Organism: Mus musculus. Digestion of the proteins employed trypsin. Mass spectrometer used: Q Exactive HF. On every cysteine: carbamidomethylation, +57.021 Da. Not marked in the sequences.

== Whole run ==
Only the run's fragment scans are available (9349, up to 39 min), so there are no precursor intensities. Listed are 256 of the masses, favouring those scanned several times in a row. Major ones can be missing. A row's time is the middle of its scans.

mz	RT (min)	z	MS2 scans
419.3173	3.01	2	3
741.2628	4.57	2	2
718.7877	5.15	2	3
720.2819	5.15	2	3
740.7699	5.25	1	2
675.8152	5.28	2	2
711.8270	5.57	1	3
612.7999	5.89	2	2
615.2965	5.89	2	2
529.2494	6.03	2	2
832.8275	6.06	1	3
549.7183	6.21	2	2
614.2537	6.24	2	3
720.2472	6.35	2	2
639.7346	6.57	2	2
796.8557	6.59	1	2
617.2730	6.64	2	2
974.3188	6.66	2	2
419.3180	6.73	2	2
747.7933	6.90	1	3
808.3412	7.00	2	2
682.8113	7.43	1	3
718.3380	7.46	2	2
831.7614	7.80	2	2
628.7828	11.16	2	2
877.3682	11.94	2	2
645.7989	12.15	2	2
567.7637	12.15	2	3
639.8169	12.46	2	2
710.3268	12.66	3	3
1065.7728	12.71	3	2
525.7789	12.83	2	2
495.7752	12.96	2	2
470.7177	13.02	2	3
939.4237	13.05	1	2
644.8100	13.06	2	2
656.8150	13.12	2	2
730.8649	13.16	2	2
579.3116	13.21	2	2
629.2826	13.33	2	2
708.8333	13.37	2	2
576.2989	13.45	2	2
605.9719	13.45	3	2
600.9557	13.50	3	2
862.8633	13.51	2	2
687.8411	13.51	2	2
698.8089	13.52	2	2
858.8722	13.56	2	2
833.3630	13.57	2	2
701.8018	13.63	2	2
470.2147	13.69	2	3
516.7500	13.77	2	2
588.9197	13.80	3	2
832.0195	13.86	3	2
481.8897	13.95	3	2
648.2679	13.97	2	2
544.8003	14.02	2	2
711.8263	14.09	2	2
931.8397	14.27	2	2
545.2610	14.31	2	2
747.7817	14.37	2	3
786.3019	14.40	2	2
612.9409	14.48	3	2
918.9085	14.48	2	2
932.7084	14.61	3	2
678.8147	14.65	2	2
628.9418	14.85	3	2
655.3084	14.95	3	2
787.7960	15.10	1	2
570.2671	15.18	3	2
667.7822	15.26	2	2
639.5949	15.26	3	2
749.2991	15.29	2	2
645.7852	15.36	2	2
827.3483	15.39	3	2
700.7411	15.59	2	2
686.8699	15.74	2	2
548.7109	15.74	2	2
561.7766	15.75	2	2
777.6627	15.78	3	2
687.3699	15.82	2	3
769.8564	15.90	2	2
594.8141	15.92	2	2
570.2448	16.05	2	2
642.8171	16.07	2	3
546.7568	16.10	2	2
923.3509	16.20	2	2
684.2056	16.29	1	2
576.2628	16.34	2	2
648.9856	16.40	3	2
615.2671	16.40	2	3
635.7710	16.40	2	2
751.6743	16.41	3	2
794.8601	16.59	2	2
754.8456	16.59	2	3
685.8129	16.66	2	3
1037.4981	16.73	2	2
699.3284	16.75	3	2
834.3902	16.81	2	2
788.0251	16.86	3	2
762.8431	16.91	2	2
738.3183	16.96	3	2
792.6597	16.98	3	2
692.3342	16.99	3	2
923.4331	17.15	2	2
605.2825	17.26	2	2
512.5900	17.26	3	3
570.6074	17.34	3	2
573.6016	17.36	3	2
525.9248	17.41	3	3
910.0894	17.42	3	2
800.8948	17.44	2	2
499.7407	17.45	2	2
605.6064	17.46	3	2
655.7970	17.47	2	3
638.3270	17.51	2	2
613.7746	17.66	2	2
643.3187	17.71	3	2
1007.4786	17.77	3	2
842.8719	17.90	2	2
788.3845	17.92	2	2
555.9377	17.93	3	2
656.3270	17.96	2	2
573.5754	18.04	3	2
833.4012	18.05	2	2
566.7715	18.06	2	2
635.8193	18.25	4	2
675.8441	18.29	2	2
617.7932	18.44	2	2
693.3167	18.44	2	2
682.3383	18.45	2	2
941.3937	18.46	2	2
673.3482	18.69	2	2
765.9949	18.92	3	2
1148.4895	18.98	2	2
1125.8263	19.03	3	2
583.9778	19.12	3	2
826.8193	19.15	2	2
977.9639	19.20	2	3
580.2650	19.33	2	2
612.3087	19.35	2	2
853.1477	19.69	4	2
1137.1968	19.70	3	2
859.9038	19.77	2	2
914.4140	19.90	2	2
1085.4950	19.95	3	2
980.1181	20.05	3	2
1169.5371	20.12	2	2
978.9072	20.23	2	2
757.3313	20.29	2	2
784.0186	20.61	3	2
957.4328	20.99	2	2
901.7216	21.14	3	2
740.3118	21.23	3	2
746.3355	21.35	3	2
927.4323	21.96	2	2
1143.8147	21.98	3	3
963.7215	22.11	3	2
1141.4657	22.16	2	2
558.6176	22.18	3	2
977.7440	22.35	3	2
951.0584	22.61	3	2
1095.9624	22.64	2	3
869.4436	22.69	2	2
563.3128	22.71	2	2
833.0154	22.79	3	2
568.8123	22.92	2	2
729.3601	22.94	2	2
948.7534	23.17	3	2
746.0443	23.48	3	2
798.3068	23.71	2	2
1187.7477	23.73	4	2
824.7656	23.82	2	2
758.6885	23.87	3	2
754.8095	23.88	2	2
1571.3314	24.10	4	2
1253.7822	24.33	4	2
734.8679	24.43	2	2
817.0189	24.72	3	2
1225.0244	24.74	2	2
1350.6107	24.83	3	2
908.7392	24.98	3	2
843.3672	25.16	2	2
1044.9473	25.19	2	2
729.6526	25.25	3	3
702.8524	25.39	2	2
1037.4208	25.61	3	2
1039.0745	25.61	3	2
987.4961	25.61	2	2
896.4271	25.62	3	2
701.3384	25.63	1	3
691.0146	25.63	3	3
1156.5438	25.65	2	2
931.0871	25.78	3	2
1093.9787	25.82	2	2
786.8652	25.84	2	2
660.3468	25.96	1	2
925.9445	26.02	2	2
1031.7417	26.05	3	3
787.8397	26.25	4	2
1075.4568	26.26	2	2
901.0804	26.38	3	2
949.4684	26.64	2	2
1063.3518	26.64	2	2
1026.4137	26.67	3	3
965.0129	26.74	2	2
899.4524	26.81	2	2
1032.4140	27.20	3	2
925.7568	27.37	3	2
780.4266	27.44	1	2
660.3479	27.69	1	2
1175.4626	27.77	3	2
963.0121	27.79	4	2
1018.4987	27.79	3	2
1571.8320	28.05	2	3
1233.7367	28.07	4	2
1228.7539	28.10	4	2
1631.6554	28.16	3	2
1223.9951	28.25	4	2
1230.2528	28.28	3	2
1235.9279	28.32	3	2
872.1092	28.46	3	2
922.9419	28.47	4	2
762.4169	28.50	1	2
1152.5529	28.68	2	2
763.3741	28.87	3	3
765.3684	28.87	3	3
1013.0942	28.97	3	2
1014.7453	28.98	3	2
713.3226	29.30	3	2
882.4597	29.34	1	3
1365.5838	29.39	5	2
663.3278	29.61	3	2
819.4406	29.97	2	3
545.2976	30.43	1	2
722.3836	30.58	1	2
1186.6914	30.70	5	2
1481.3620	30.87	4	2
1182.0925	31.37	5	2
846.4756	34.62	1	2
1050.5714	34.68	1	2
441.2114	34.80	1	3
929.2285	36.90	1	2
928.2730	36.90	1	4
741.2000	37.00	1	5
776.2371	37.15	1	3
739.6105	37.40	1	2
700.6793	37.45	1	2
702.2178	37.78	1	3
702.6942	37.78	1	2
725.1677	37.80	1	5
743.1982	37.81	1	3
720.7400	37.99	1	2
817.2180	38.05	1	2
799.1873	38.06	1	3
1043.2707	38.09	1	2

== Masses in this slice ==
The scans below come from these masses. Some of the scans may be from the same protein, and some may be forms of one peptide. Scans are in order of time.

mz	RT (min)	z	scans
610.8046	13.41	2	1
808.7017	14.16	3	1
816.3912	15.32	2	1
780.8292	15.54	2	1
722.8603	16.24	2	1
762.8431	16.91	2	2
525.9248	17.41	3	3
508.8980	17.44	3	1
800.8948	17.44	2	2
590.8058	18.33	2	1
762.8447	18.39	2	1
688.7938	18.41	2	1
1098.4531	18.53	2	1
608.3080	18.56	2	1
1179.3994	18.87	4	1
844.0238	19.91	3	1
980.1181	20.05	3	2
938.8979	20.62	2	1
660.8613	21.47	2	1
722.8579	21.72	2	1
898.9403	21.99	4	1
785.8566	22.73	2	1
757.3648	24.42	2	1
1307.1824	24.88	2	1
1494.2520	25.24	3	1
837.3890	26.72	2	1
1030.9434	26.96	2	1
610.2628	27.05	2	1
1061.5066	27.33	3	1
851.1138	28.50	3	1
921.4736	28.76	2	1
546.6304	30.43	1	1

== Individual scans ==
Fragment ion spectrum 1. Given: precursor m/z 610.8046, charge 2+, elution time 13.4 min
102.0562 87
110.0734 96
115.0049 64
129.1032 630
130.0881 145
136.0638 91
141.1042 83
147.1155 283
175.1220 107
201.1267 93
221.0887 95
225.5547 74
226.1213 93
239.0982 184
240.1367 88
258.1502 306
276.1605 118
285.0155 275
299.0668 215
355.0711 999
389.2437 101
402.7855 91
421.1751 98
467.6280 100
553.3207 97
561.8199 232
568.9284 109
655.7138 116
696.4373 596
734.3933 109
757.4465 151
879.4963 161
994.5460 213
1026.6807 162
Assignments: 147.1155 = y1, 276.1605 = y2, 389.2437 = y3, 696.4373 = y6, 129.1032 = y1-H2O, 130.0881 = y1-NH3, 879.4963 = y9-H3PO4, 226.1213 = b2-H2O, 734.3933 = b8-H3PO4, 561.8199 = prec-H3PO4++, 102.0562 = immonium E
Likeliest peptide: KDGGS(+79.97)PPLLEK, 0.99
Source protein: BCL-6 corepressor (Bcor, Q8CGN4)

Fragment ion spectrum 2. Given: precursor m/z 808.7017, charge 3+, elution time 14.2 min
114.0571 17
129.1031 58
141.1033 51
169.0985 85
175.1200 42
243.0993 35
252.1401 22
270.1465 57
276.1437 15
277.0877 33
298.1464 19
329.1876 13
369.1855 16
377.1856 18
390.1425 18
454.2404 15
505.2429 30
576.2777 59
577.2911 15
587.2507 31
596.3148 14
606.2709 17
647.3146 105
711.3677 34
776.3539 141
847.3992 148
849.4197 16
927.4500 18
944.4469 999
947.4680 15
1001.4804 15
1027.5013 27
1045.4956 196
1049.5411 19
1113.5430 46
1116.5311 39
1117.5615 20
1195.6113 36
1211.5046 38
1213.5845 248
Assignments: 175.1200 = y1, 377.1856 = y3, 505.2429 = y4, 576.2777 = y5, 647.3146 = y6, 776.3539 = y7, 847.3992 = y8, 944.4469 = y9, 1045.4956 = y10, 1116.5311 = y11, 1213.5845 = y12, 114.0571 = b1, 243.0993 = b2, 390.1425 = b3, 1211.5046 = b10, 1027.5013 = y10-H2O, 587.2507 = b5-H3PO4, 1113.5430 = b10-H3PO4, 141.1033 = int(PA-CO), 169.0985 = int(PA), 270.1465 = int(PAT), 277.0877 = int(EM(+15.99))
Likeliest peptide: (+42.01)-AEM(+15.99)KS(+79.97)PTKAEPATPAEAAQSDR, 0.90; (+42.01)-AEM(+15.99)KSPT(+79.97)KAEPATPAEAAQSDR, 0.10
Localization is not certain.
Source protein: Myb-binding protein 1A (Mybbp1a, Q7TPV4)

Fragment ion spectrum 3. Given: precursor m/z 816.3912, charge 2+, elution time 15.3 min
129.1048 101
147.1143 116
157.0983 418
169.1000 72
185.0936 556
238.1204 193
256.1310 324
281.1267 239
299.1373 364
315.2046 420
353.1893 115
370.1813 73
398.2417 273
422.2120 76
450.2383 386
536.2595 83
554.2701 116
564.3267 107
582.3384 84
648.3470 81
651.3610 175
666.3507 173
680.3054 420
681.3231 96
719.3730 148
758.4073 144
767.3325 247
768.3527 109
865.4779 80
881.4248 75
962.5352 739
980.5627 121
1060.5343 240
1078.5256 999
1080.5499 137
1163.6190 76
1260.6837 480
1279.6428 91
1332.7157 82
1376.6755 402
Assignments: 147.1143 = y1, 315.2046 = y3, 680.3054 = y6, 767.3325 = y7, 1078.5256 = y10, 185.0936 = b2, 256.1310 = b3, 129.1048 = y1-H2O, 398.2417 = y4-H3PO4, 238.1204 = b3-H2O, 157.0983 = a2, 169.1000 = int(PA), 281.1267 = int(PSN-H2O), 299.1373 = int(PSN)
Likeliest peptide: SPAPSNPTLSPST(+79.97)PAK, 0.90; SPAPSNPTLSPS(+79.97)TPAK, 0.05
Localization is not certain.
Source protein: Myb-binding protein 1A (Mybbp1a, Q7TPV4)

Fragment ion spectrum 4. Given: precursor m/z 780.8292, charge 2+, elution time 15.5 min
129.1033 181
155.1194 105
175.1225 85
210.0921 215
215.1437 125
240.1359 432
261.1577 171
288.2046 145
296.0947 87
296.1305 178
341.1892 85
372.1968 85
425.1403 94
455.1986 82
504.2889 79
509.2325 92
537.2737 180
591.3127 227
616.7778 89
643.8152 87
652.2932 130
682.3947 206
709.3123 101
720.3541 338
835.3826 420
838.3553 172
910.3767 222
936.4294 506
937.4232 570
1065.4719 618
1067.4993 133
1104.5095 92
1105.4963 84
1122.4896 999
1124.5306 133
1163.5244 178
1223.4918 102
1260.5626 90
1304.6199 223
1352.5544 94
Assignments: 288.2046 = y2, 591.3127 = y5, 720.3541 = y6, 835.3826 = y7, 936.4294 = y8, 1065.4719 = y9, 1122.4896 = y10
Likeliest peptide: ASS(+79.97)LGETDESSELR, 0.65; AS(+79.97)SLGETDESSELR, 0.35
Localization is not certain.
Source protein: Serine/threonine-protein kinase N2 (Pkn2, Q8BWW9)

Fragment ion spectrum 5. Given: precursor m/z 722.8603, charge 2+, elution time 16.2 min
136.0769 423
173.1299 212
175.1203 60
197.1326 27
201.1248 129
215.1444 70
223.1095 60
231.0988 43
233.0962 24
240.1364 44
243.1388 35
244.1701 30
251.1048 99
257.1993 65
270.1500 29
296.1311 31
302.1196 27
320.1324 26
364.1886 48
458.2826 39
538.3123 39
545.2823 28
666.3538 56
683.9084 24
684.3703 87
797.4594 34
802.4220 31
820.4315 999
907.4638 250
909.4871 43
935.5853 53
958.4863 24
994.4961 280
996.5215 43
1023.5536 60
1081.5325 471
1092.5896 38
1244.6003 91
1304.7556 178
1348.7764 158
Assignments: 175.1203 = y1, 666.3538 = y6, 820.4315 = y8, 907.4638 = y9, 994.4961 = y10, 1081.5325 = y11, 1244.6003 = y12, 201.1248 = b2, 364.1886 = b3, 802.4220 = y8-H2O, 173.1299 = a2, 223.1095 = int(YS-CO), 251.1048 = int(YS), 136.0769 = immonium Y
Likeliest peptide: SLYSSSPGGAYVTR, 0.99
Source protein: Vimentin (Vim, P20152)

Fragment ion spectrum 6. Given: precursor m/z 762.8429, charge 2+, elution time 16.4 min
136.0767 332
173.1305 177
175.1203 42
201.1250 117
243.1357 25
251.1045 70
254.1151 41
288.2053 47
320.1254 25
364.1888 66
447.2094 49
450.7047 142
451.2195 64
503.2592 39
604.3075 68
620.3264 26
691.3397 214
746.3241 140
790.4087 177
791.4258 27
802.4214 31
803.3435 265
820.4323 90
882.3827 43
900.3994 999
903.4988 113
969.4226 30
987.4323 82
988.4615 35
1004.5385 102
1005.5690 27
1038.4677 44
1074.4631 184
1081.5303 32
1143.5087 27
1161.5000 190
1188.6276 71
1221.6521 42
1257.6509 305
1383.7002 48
Compared with scan 5, this peptide measures about 79.97 Da heavier. The peaks in common include scan 5's b2, b3 and y1. Shifted by that mass: scan 5's y6 to 746.3241, y8 to 900.3994, y9 to 987.4323, y10 to 1074.4631, y11 to 1161.5000.
Assignments: 175.1203 = y1, 746.3241 = y6, 803.3435 = y7, 900.3994 = y8, 450.7047 = y8++, 987.4323 = y9, 1074.4631 = y10, 1161.5000 = y11, 201.1250 = b2, 364.1888 = b3, 451.2195 = b4, 882.3827 = y8-H2O, 969.4226 = y9-H2O, 173.1305 = a2, 251.1045 = int(YS), 136.0767 = immonium Y
Likeliest peptide: SLYSSSPGGAY(+79.97)VTR, 0.98
Source protein: Vimentin (Vim, P20152)

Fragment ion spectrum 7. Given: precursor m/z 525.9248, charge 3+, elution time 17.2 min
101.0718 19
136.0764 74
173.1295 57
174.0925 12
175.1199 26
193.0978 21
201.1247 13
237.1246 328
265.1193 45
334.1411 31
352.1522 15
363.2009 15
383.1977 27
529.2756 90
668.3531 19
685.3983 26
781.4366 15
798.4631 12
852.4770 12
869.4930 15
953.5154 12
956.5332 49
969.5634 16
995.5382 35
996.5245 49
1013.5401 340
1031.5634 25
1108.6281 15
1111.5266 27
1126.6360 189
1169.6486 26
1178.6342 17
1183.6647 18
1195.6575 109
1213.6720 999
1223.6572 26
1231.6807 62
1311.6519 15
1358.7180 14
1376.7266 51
Assignments: 175.1199 = y1, 363.2009 = y3, 1111.5266 = y10, 1311.6519 = y12, 265.1193 = b2, 352.1522 = b3, 529.2756 = y5-H3PO4, 798.4631 = y7-H3PO4, 869.4930 = y8-H3PO4, 956.5332 = y9-H3PO4, 1126.6360 = y11-H3PO4, 1213.6720 = y12-H3PO4, 1376.7266 = y13-H3PO4, 334.1411 = b3-H2O, 237.1246 = a2, 173.1295 = int(SL-CO), 201.1247 = int(SL), 136.0764 = immonium Y
Likeliest peptide: TYSLGSALRPS(+79.97)TSR, 0.90
Source protein: Vimentin (Vim, P20152)

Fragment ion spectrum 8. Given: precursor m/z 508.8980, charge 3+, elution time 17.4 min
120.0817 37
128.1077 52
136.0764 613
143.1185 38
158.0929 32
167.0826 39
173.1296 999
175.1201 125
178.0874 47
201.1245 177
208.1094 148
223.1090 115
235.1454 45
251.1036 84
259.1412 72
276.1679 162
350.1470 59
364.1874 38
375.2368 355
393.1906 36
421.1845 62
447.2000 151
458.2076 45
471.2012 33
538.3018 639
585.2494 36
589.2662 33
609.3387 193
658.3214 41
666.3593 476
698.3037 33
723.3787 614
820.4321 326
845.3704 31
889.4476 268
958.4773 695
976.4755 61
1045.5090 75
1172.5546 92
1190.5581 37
Same neutral mass as scan 6, at another charge. A modification may sit on another residue here, which would move the fragments between the two sites. The peaks in common include scan 6's b2, b3 and y1.
Assignments: 175.1201 = y1, 276.1679 = y2, 375.2368 = y3, 538.3018 = y4, 609.3387 = y5, 666.3593 = y6, 723.3787 = y7, 820.4321 = y8, 201.1245 = b2, 364.1874 = b3, 158.0929 = y1-NH3, 259.1412 = y2-NH3, 889.4476 = y9-H3PO4, 173.1296 = a2, 223.1090 = int(YS-CO), 251.1036 = int(YS), 136.0764 = immonium Y
Likeliest peptide: SLYSSS(+79.97)PGGAYVTR, 0.75; SLYSS(+79.97)SPGGAYVTR, 0.15; SLYS(+79.97)SSPGGAYVTR, 0.05
Localization is not certain.
Source protein: Vimentin (Vim, P20152)

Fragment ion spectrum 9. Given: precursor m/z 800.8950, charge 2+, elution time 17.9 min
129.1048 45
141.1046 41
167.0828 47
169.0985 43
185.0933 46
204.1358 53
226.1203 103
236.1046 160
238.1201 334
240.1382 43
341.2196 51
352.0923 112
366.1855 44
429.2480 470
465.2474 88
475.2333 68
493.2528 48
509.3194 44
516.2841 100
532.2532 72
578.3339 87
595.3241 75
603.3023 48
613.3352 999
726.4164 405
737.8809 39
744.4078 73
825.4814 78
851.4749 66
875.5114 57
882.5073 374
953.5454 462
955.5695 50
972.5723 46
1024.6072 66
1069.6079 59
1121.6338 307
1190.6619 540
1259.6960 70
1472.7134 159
Assignments: 204.1358 = y2, 429.2480 = y4, 516.2841 = y5, 613.3352 = y6, 726.4164 = y7, 825.4814 = y8, 882.5073 = y9, 953.5454 = y10, 1121.6338 = y12, 1472.7134 = y15, 226.1203 = b3, 595.3241 = y6-H2O, 1190.6619 = y13-H3PO4, 141.1046 = int(AP-CO), 167.0828 = int(PS-H2O), 169.0985 = int(AP), 185.0933 = int(PS), 341.2196 = int(AGVL), 352.0923 = int(PSS(+79.97))
Likeliest peptide: GAPSS(+79.97)PAAGVLPSPQGK, 0.85; GAPS(+79.97)SPAAGVLPSPQGK, 0.10
Localization is not certain.
Source protein: Nucleoporin NUP188 (Nup188, Q6ZQH8)

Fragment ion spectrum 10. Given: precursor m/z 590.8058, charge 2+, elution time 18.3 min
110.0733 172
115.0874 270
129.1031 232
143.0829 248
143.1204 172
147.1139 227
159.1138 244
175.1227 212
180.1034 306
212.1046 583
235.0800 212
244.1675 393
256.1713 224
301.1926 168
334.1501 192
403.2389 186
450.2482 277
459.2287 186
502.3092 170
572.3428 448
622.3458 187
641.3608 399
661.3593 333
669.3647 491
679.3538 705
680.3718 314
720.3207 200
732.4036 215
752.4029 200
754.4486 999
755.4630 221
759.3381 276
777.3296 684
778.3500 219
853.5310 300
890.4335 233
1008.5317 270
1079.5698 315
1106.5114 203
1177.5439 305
Assignments: 147.1139 = y1, 572.3428 = y5, 129.1031 = y1-H2O, 641.3608 = y6-H3PO4, 754.4486 = y7-H3PO4, 853.5310 = y8-H3PO4, 212.1046 = b3-H2O
Likeliest peptide: ASAVIS(+79.97)PSQLK, 0.99
Source protein: Lysine-specific demethylase 4C (Kdm4c, Q8VCD7)

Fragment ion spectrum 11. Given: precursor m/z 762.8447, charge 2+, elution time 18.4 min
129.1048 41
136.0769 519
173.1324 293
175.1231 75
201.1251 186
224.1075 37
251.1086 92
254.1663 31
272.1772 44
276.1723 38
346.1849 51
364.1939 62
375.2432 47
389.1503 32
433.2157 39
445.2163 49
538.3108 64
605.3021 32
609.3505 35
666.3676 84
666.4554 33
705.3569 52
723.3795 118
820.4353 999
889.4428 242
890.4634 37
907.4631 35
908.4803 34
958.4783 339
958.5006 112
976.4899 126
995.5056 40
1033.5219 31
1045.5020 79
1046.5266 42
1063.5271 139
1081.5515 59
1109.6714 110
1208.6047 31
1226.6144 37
The same precursor as scan 6, but 2 min later. A modification may sit on another residue here, which would move the fragments between the two sites. Shared peaks include scan 6's b2, b3 and y1.
Assignments: 175.1231 = y1, 276.1723 = y2, 375.2432 = y3, 538.3108 = y4, 609.3505 = y5, 666.3676 = y6, 723.3795 = y7, 820.4353 = y8, 907.4631 = y9, 201.1251 = b2, 364.1939 = b3, 705.3569 = y7-H2O, 889.4428 = y9-H2O, 976.4899 = y10-H3PO4, 1063.5271 = y11-H3PO4, 346.1849 = b3-H2O, 433.2157 = b4-H2O, 173.1324 = a2, 136.0769 = immonium Y
Likeliest peptide: SLYSS(+79.97)SPGGAYVTR, 0.60; SLYSSS(+79.97)PGGAYVTR, 0.30; SLYS(+79.97)SSPGGAYVTR, 0.10
Localization is not certain.
Source protein: Vimentin (Vim, P20152)

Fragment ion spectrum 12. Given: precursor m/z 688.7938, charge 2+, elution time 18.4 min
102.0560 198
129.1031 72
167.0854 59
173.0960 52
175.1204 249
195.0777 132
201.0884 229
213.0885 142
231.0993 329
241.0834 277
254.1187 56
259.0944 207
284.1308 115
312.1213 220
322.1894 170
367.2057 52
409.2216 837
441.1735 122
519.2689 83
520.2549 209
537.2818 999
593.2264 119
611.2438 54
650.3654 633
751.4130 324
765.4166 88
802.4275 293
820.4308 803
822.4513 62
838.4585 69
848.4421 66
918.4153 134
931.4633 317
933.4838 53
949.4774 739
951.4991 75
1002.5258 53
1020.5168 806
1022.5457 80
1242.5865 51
Assignments: 175.1204 = y1, 322.1894 = y2, 409.2216 = y3, 537.2818 = y4, 650.3654 = y5, 751.4130 = y6, 918.4153 = y7, 259.0944 = b2, 519.2689 = y4-H2O, 520.2549 = y4-NH3, 367.2057 = y6-H2O++, 820.4308 = y7-H3PO4, 949.4774 = y8-H3PO4, 1020.5168 = y9-H3PO4, 241.0834 = b2-H2O, 312.1213 = b3-H2O, 102.0560 = a1, 231.0993 = a2, 201.0884 = int(EA)
Likeliest peptide: EEAES(+79.97)TLQSFR, 0.99
Source protein: Vimentin (Vim, P20152)

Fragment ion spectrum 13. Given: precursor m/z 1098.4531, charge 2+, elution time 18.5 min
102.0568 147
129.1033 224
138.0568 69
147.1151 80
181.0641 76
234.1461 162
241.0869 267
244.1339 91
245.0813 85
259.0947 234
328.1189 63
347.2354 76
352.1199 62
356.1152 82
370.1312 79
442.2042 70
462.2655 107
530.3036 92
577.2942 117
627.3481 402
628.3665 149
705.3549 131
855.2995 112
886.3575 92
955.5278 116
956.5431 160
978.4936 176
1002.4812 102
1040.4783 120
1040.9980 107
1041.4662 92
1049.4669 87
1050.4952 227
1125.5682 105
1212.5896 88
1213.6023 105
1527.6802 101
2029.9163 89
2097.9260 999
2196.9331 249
Assignments: 147.1151 = y1, 234.1461 = y2, 347.2354 = y3, 462.2655 = y4, 577.2942 = y5, 705.3549 = y6, 978.4936 = y9, 1125.5682 = y10, 1212.5896 = y11, 244.1339 = b2, 855.2995 = b7, 129.1033 = y1-H2O, 442.2042 = b4-H3PO4, 886.3575 = b8-H3PO4, 1049.4669 = prec-H3PO4++, 102.0568 = immonium E, 1213.6023 = y11 iso1
Likeliest peptide: KDS(+79.97)EEGEESFSSVQDDLSK, 0.90
Source protein: Replication factor C subunit 1 (Rfc1, P35601)

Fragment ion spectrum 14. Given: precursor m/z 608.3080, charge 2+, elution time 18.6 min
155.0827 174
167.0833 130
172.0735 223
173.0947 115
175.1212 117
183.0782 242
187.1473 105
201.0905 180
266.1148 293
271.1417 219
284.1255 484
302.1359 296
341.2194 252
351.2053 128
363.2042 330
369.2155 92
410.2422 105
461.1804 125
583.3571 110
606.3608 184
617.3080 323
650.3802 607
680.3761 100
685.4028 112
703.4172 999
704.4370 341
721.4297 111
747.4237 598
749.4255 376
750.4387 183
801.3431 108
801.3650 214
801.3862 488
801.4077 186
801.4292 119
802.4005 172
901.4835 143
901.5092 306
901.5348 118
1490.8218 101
Assignments: 341.2194 = y3, 801.3862 = y7, 201.0905 = b2, 302.1359 = b3, 410.2422 = y4-H3PO4, 606.3608 = y6-H3PO4, 703.4172 = y7-H3PO4, 183.0782 = b2-H2O, 284.1255 = b3-H2O, 173.0947 = a2, 461.1804 = int(PPVS(+79.97))
Likeliest peptide: EATLPPVS(+79.97)PPK, 0.99
Source protein: Eukaryotic translation initiation factor 4 gamma 1 (Eif4g1, Q6NZJ6)

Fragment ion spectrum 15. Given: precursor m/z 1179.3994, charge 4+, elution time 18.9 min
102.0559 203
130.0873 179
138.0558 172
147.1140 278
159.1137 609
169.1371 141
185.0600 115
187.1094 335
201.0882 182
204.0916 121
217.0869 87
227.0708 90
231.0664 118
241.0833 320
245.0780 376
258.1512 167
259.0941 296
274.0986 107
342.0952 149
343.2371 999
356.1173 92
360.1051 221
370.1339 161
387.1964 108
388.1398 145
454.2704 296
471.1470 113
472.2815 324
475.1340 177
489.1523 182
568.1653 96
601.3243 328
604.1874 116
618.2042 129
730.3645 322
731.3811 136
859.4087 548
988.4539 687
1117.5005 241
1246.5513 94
Assignments: none made
Likeliest peptide: unassigned

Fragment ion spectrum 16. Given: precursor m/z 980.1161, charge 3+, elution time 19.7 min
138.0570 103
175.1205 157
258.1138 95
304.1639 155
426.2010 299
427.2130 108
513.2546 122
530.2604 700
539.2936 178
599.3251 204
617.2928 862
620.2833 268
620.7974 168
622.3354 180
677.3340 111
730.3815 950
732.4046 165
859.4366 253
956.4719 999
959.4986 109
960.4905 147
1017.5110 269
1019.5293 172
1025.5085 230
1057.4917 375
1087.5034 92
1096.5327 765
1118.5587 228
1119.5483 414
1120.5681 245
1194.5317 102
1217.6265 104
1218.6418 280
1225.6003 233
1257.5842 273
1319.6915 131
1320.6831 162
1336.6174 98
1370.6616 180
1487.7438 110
Assignments: 175.1205 = y1, 304.1639 = y2, 530.2604 = y4, 617.2928 = y5, 730.3815 = y6, 859.4366 = y7, 956.4719 = y8, 1194.5317 = y10, 1087.5034 = b11, 1487.7438 = b15, 1025.5085 = y9-H3PO4, 513.2546 = y9-H3PO4++, 1096.5327 = y10-H3PO4, 1225.6003 = y11-H3PO4, 677.3340 = y12-H3PO4++, 1257.5842 = b13-H2O, 1370.6616 = b14-H2O
Likeliest peptide: TSEAGPDKETASTLVQEAS(+79.97)PELSPEER, 0.90
Source protein: Cholesin (Chlsn, Q9CXL3)

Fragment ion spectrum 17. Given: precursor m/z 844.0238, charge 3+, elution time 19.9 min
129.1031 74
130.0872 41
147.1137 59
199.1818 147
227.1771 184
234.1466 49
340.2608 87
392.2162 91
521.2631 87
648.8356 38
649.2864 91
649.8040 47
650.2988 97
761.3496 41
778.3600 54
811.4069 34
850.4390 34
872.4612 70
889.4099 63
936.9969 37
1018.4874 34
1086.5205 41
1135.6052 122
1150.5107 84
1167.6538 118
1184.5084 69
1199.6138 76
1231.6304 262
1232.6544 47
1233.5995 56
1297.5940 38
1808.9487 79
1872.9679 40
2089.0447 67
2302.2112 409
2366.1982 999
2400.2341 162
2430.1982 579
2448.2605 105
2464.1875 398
Assignments: 147.1137 = y1, 234.1466 = y2, 392.2162 = y4, 521.2631 = y5, 650.2988 = y6, 778.3600 = y7, 227.1771 = b2, 340.2608 = b3, 129.1031 = y1-H2O, 130.0872 = y1-NH3, 199.1818 = a2
Likeliest peptide: ILLVDS(+79.97)PGM(+15.99)GDGEDEQQEEGTSK, 0.90
Source protein: General transcription factor 3C polypeptide 4 (Gtf3c4, Q8BMQ2)

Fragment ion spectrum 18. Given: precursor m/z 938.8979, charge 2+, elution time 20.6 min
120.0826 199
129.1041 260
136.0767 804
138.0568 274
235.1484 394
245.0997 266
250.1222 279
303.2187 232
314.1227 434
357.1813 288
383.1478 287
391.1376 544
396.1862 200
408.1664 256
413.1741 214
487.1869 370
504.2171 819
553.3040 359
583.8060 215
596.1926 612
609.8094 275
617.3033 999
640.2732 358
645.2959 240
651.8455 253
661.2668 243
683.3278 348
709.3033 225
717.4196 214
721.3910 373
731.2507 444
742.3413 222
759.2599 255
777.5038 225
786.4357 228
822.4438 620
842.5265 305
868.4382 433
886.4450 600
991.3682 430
Assignments: 640.2732 = y5, 617.3033 = b5, 886.4450 = b8, 721.3910 = b7-CH4SO, 868.4382 = b8-H2O, 136.0767 = immonium Y
Likeliest peptide: ILDQM(+15.99)PATPSS(+79.97)PM(+15.99)YVD, 0.40; ILDQM(+15.99)PATPS(+79.97)SPM(+15.99)YVD, 0.15; ILDQM(+15.99)PAT(+79.97)PSSPM(+15.99)YVD, 0.05; something else, 0.40
Localization is not certain.
Source protein: Dual specificity mitogen-activated protein kinase kinase 4 (Map2k4, P47809), if the peptide is right

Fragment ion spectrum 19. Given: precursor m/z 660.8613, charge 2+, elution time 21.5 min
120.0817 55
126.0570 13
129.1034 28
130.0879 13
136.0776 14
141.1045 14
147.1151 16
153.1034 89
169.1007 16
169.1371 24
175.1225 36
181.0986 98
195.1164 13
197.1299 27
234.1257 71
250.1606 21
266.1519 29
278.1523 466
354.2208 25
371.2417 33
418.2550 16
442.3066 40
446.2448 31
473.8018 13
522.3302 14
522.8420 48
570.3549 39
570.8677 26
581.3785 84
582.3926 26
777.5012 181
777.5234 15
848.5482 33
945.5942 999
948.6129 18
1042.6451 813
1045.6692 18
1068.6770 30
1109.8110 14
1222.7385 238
Assignments: 371.2417 = y3, 581.3785 = y5, 777.5012 = y7, 848.5482 = y8, 945.5942 = y9, 1042.6451 = y10, 570.3549 = y11++, 181.0986 = b2-H3PO4, 278.1523 = b3-H3PO4, 446.2448 = b5-H3PO4, 197.1299 = int(PV), 266.1519 = int(PPA)
Likeliest peptide: T(+79.97)PPPAPVPIPVR, 0.99
Source protein: Transcription initiation factor TFIID subunit 3 (Taf3, Q5HZG4)

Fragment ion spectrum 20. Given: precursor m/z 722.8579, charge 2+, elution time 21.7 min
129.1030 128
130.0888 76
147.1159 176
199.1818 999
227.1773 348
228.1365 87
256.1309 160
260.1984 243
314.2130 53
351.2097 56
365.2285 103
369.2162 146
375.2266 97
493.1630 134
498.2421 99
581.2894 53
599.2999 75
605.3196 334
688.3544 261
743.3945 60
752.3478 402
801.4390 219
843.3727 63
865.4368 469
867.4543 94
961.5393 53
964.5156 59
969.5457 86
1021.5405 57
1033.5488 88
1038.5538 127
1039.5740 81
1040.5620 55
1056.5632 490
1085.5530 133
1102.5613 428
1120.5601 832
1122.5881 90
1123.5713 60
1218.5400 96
Assignments: 147.1159 = y1, 260.1984 = y2, 375.2266 = y3, 605.3196 = y5, 752.3478 = y6, 865.4368 = y7, 964.5156 = y8, 1218.5400 = y10, 227.1773 = b2, 314.2130 = b3, 129.1030 = y1-H2O, 130.0888 = y1-NH3, 688.3544 = y6-CH4SO, 801.4390 = y7-CH4SO, 1120.5601 = y10-H3PO4, 199.1818 = a2, 493.1630 = int(M(+15.99)TED)
Likeliest peptide: IISS(+79.97)VIM(+15.99)TEDIK, 0.85; IIS(+79.97)SVIM(+15.99)TEDIK, 0.15
Localization is not certain.
Source protein: Eukaryotic translation initiation factor 4 gamma 1 (Eif4g1, Q6NZJ6)

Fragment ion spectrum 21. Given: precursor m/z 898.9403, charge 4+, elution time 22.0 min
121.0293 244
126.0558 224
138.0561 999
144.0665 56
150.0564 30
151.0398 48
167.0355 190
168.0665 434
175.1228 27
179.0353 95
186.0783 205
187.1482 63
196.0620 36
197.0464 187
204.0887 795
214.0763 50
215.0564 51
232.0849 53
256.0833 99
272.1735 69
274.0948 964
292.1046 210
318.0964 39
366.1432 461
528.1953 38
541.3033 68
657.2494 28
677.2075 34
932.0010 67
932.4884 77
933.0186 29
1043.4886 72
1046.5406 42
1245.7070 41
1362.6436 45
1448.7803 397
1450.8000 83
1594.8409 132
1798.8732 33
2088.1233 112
Assignments: 1594.8409 = y14, 932.0010 = y17++, 2088.1233 = y19, 1448.7803 = y13-NH3
Likeliest peptide: TAST(+79.97)PTPPQTGGSLEPQPNGESPQVAVIIRPDDR, 0.20; TASTPT(+79.97)PPQTGGSLEPQPNGESPQVAVIIRPDDR, 0.15; TAS(+79.97)TPTPPQTGGSLEPQPNGESPQVAVIIRPDDR, 0.10; T(+79.97)ASTPTPPQTGGSLEPQPNGESPQVAVIIRPDDR, 0.05; something else, 0.50
Localization is not certain.
Source protein: Eukaryotic translation initiation factor 4 gamma 1 (Eif4g1, Q6NZJ6), if the peptide is right

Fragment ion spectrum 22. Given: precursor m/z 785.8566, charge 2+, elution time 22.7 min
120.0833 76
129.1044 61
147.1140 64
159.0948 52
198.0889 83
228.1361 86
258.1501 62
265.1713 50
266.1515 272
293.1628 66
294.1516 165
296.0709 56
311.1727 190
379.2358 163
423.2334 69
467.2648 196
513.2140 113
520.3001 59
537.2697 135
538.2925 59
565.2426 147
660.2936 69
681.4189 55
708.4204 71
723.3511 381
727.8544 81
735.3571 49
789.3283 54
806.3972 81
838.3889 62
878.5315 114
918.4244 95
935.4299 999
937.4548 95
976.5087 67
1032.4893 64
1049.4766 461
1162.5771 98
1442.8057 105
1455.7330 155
Assignments: 147.1140 = y1, 537.2697 = y4, 723.3511 = y5, 935.4299 = y7, 1049.4766 = y8, 129.1044 = y1-H2O, 258.1501 = y2-H2O, 198.0889 = b2-H3PO4, 311.1727 = b3-H3PO4, 228.1361 = int(IN), 513.2140 = int(NPDW), 789.3283 = int(PDWNFE), 120.0833 = immonium F, 159.0948 = immonium W
Likeliest peptide: QS(+79.97)IINPDWNFEK, 0.99
Source protein: Vesicle-fusing ATPase (Nsf, P46460)

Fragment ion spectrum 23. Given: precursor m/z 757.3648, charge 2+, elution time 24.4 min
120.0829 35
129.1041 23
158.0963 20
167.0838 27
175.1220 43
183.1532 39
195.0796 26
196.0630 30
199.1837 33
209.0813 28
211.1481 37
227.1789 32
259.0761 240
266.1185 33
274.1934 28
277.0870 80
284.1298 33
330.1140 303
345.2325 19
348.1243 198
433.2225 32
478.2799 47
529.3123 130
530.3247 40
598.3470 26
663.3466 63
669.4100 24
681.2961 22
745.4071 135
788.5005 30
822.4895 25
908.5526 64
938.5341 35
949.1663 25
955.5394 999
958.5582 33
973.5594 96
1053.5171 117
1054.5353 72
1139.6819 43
Assignments: 175.1220 = y1, 529.3123 = y5, 1053.5171 = y9, 277.0870 = b2, 348.1243 = b3, 745.4071 = y7-H3PO4, 955.5394 = y9-H3PO4, 259.0761 = b2-H2O, 330.1140 = b3-H2O, 120.0829 = immonium F
Likeliest peptide: EM(+15.99)ALPLFS(+79.97)PSAVR, 0.99
Source protein: Transcription initiation factor TFIID subunit 3 (Taf3, Q5HZG4)

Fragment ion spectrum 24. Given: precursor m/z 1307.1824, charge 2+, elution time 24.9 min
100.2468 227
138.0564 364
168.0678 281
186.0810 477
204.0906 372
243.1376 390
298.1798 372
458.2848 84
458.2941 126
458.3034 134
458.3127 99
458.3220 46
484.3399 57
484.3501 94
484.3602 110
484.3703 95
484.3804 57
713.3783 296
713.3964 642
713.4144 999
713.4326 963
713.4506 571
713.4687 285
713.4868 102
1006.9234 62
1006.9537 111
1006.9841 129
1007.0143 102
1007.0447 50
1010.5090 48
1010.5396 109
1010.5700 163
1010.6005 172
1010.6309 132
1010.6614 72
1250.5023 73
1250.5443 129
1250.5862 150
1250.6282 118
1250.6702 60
Assignments: 458.2941 = y4, 713.4144 = y7, 1010.6005 = y10, 1250.6282 = y24++, 243.1376 = b2
Likeliest peptide: IEIPVTPTSQSVPSS(+79.97)PSIPGTPTLK, 0.15; IEIPVT(+79.97)PTSQSVPSSPSIPGTPTLK, 0.15; IEIPVTPTSQS(+79.97)VPSSPSIPGTPTLK, 0.15; IEIPVTPTS(+79.97)QSVPSSPSIPGTPTLK, 0.05; something else, 0.50
Localization is not certain.
Source protein: mRNA (2'-O-methyladenosine-N(6)-)-methyltransferase (Pcif1, P59114), if the peptide is right

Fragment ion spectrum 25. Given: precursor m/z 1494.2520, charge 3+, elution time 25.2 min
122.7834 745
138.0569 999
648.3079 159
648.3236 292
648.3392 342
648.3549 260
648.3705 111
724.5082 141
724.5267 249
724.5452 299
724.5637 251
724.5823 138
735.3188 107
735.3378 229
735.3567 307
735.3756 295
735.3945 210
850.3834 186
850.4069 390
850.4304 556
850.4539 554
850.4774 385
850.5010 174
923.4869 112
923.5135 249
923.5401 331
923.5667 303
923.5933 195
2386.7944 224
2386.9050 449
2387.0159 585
Assignments: none made
Likeliest peptide: no reliable match

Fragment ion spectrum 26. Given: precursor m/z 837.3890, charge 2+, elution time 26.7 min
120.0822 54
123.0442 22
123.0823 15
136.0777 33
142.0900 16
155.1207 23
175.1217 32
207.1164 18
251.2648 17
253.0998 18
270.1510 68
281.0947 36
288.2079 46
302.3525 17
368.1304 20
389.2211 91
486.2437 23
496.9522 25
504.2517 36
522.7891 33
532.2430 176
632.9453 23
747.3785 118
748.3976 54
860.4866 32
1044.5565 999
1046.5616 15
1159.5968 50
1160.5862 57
Assignments: 175.1217 = y1, 288.2079 = y2, 860.4866 = y7, 522.7891 = y9++, 1159.5968 = y10, 281.0947 = b2, 368.1304 = b3, 270.1510 = b3-H3PO4, 253.0998 = a2, 120.0822 = immonium F
Likeliest peptide: S(+79.97)LSFDPSLGLCELR, 0.80; SLS(+79.97)FDPSLGLCELR, 0.10
Localization is not certain.
Source protein: E3 ubiquitin-protein ligase Mdm2 (Mdm2, P23804)

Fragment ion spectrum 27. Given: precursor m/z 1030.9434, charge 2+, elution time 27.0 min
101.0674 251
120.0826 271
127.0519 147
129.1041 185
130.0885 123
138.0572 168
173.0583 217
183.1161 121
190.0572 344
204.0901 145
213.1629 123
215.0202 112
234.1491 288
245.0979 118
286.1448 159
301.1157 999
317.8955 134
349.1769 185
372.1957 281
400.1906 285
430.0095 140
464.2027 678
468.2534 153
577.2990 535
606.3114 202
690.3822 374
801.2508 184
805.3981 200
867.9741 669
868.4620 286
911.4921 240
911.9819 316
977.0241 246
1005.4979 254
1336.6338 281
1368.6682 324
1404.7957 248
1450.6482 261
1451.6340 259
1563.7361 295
Assignments: 234.1491 = y2, 349.1769 = y3, 464.2027 = y4, 577.2990 = y5, 690.3822 = y6, 805.3981 = y7, 1005.4979 = y9, 173.0583 = b2, 301.1157 = b3, 400.1906 = b4, 129.1041 = y1-H2O, 130.0885 = y1-NH3, 1336.6338 = y12-H3PO4, 1450.6482 = y13-H3PO4, 1563.7361 = y14-H3PO4, 372.1957 = a4, 120.0826 = immonium F
Likeliest peptide: GDQVLNFS(+79.97)DAEDLIDDSK, 0.90
Source protein: Microspherule protein 1 (Mcrs1, Q99L90)

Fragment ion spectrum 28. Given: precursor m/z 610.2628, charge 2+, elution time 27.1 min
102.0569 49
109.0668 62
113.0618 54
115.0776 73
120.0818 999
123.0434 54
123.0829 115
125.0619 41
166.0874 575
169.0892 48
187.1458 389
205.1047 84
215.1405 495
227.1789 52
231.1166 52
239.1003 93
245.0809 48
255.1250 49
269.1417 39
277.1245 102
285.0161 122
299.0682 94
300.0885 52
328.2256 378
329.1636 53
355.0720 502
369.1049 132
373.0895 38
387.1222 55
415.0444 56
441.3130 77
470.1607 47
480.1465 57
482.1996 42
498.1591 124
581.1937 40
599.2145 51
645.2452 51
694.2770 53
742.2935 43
Assignments: 166.0874 = y1, 215.1405 = b2, 328.2256 = b3, 441.3130 = b4, 187.1458 = a2, 120.0818 = immonium F
Likeliest peptide: TLLLSS(+79.97)DDEF, 0.45; TLLLS(+79.97)SDDEF, 0.45
Localization is not certain.
Source protein: Transmembrane protein 184B (Tmem184b, Q8BG09)

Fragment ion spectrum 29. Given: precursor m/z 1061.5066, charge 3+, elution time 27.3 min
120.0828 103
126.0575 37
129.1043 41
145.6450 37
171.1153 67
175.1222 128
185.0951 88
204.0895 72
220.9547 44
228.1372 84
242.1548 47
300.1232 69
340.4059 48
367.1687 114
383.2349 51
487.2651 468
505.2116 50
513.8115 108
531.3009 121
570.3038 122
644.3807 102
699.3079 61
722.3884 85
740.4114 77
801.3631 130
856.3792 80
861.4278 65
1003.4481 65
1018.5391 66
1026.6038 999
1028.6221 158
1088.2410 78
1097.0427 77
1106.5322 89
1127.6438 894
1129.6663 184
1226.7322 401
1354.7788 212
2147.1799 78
Assignments: 175.1222 = y1, 531.3009 = y4, 644.3807 = y5, 1026.6038 = y9, 513.8115 = y9++, 1127.6438 = y10, 1226.7322 = y11, 1354.7788 = y12, 171.1153 = int(VA), 185.0951 = int(PS), 228.1372 = int(VQ), 242.1548 = int(LQ), 383.2349 = int(PTAL)
Likeliest peptide: GSASES(+79.97)PSASVAEATTTDVQVTPTALLQLDR, 0.30; GSAS(+79.97)ESPSASVAEATTTDVQVTPTALLQLDR, 0.10; GS(+79.97)ASESPSASVAEATTTDVQVTPTALLQLDR, 0.05; something else, 0.55
Localization is not certain.
Source protein: Ribosomal L1 domain-containing protein 1 (Rsl1d1, Q8BVY0), if the peptide is right

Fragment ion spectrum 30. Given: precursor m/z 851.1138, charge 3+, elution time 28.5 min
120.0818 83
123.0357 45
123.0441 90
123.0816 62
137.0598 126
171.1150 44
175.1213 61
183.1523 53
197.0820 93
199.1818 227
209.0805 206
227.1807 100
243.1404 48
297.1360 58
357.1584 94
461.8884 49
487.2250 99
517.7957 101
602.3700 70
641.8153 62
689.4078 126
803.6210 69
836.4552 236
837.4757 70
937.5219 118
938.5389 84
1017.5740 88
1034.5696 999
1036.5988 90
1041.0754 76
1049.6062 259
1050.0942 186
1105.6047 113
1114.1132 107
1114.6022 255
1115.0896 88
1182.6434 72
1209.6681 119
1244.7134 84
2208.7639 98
Assignments: 175.1213 = y1, 602.3700 = y5, 689.4078 = y6, 937.5219 = y8, 1034.5696 = y9, 517.7957 = y9++, 1244.7134 = y11, 227.1807 = b2, 1114.1132 = y20-H3PO4++, 1209.6681 = b11-H3PO4, 199.1818 = a2, 120.0818 = immonium F
Likeliest peptide: LLEGEESRIS(+79.97)LPLPTFSSLNLR, 0.65; LLEGEES(+79.97)RISLPLPTFSSLNLR, 0.25
Localization is not certain.
Source protein: Vimentin (Vim, P20152)

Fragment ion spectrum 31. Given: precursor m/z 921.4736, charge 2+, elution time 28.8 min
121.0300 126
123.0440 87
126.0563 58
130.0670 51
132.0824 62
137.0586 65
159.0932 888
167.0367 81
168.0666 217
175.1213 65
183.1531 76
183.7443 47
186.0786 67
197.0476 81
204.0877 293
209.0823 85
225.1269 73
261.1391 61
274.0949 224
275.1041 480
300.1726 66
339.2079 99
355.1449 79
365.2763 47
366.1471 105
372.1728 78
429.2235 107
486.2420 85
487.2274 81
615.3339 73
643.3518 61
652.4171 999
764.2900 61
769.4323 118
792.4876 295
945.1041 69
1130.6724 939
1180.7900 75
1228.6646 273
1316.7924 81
Assignments: 175.1213 = y1, 652.4171 = y6, 1228.6646 = y11, 486.2420 = b4, 792.4876 = y8-H3PO4, 1130.6724 = y11-H3PO4, 225.1269 = b2-H2O, 300.1726 = int(LW), 159.0932 = immonium W
Likeliest peptide: (+42.01)-SLWGQPLQAS(+79.97)PPLAVR, 0.90
Source protein: Mucosa-associated lymphoid tissue lymphoma translocation protein 1 homolog (Malt1, Q2TBA3)

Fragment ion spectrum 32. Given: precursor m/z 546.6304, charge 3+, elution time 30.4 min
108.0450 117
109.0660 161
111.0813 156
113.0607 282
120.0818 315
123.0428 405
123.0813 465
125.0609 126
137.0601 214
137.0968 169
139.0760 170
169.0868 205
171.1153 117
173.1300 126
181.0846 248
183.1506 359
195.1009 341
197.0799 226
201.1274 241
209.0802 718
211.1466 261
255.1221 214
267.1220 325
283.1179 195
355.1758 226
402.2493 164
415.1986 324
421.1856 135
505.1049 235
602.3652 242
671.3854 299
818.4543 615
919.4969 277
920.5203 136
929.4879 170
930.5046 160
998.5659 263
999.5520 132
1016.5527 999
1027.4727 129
Assignments: 402.2493 = y3, 602.3652 = y5, 671.3854 = y6-H3PO4, 818.4543 = y7-H3PO4, 919.4969 = y8-H3PO4, 1016.5527 = y9-H3PO4, 173.1300 = a2, 120.0818 = immonium F
Likeliest peptide: ISLPLPTFS(+79.97)SLNLR, 0.85; something else, 0.15
Source protein: Vimentin (Vim, P20152)

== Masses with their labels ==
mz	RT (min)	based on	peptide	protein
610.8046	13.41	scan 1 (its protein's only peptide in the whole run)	KDGGS(+79.97)PPLLEK	Bcor (rests on one peptide)
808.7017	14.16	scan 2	(+42.01)-AEM(+15.99)KS(+79.97)PTKAEPATPAEAAQSDR (site uncertain)	Mybbp1a
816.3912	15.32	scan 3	SPAPSNPTLSPST(+79.97)PAK (site uncertain)	Mybbp1a
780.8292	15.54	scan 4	ASS(+79.97)LGETDESSELR (site uncertain)	Pkn2
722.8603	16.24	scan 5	SLYSSSPGGAYVTR	Vim
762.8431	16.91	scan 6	SLYSSSPGGAY(+79.97)VTR	Vim
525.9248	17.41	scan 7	TYSLGSALRPS(+79.97)TSR	Vim
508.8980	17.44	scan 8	SLYSSS(+79.97)PGGAYVTR (site uncertain)	Vim
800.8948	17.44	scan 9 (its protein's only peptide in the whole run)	GAPSS(+79.97)PAAGVLPSPQGK (site uncertain)	Nup188 (rests on one peptide)
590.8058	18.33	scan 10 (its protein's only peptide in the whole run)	ASAVIS(+79.97)PSQLK	Kdm4c (rests on one peptide)
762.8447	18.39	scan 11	SLYSS(+79.97)SPGGAYVTR (site uncertain)	Vim
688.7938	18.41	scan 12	EEAES(+79.97)TLQSFR	Vim
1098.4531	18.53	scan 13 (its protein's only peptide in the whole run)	KDS(+79.97)EEGEESFSSVQDDLSK	Rfc1 (rests on one peptide)
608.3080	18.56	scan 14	EATLPPVS(+79.97)PPK	Eif4g1
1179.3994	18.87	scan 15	unknown	-
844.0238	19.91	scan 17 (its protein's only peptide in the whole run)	ILLVDS(+79.97)PGM(+15.99)GDGEDEQQEEGTSK	Gtf3c4 (rests on one peptide)
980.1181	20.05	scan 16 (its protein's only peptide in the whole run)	TSEAGPDKETASTLVQEAS(+79.97)PELSPEER	Chlsn (rests on one peptide)
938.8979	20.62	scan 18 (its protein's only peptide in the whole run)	ILDQM(+15.99)PATPSS(+79.97)PM(+15.99)YVD (only a guess)	Map2k4, if the peptide is right (rests on one peptide)
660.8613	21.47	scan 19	T(+79.97)PPPAPVPIPVR	Taf3
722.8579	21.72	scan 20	IISS(+79.97)VIM(+15.99)TEDIK (site uncertain)	Eif4g1
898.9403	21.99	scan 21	TAST(+79.97)PTPPQTGGSLEPQPNGESPQVAVIIRPDDR (only a guess)	Eif4g1, if the peptide is right
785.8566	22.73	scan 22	QS(+79.97)IINPDWNFEK	Nsf
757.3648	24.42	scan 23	EM(+15.99)ALPLFS(+79.97)PSAVR	Taf3
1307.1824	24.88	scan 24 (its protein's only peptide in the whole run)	IEIPVTPTSQSVPSS(+79.97)PSIPGTPTLK (only a guess)	Pcif1, if the peptide is right (rests on one peptide)
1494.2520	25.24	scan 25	unknown	-
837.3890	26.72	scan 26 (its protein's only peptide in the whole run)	S(+79.97)LSFDPSLGLCELR (site uncertain)	Mdm2 (rests on one peptide)
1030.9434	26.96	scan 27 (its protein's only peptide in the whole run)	GDQVLNFS(+79.97)DAEDLIDDSK	Mcrs1 (rests on one peptide)
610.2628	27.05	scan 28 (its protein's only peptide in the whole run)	TLLLSS(+79.97)DDEF (site uncertain)	Tmem184b (rests on one peptide)
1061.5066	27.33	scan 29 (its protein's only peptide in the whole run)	GSASES(+79.97)PSASVAEATTTDVQVTPTALLQLDR (only a guess)	Rsl1d1, if the peptide is right (rests on one peptide)
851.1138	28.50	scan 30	LLEGEESRIS(+79.97)LPLPTFSSLNLR (site uncertain)	Vim
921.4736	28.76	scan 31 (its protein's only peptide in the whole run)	(+42.01)-SLWGQPLQAS(+79.97)PPLAVR	Malt1 (rests on one peptide)
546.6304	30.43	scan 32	ISLPLPTFS(+79.97)SLNLR	Vim

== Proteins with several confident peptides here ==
- Scans 2 and 3: 2 peptides of Myb-binding protein 1A (Mybbp1a, Q7TPV4). These scans cover residues 2-23 and 1244-1259 of its 1344 residues.
- Scans 5, 6, 7, 8, 11, 12, 30 and 32: 5 peptides of Vimentin (Vim, P20152). These scans cover residues 37-64, 197-207 and 403-424 of its 466 residues.
- Scans 14 and 20: 2 peptides of Eukaryotic translation initiation factor 4 gamma 1 (Eif4g1, Q6NZJ6). These scans cover residues 719-730 and 1224-1234 of its 1600 residues. Scan 21 may belong here too.
- Scans 19 and 23: 2 peptides of Transcription initiation factor TFIID subunit 3 (Taf3, Q5HZG4). These scans cover residues 662-674 and 797-808 of its 932 residues.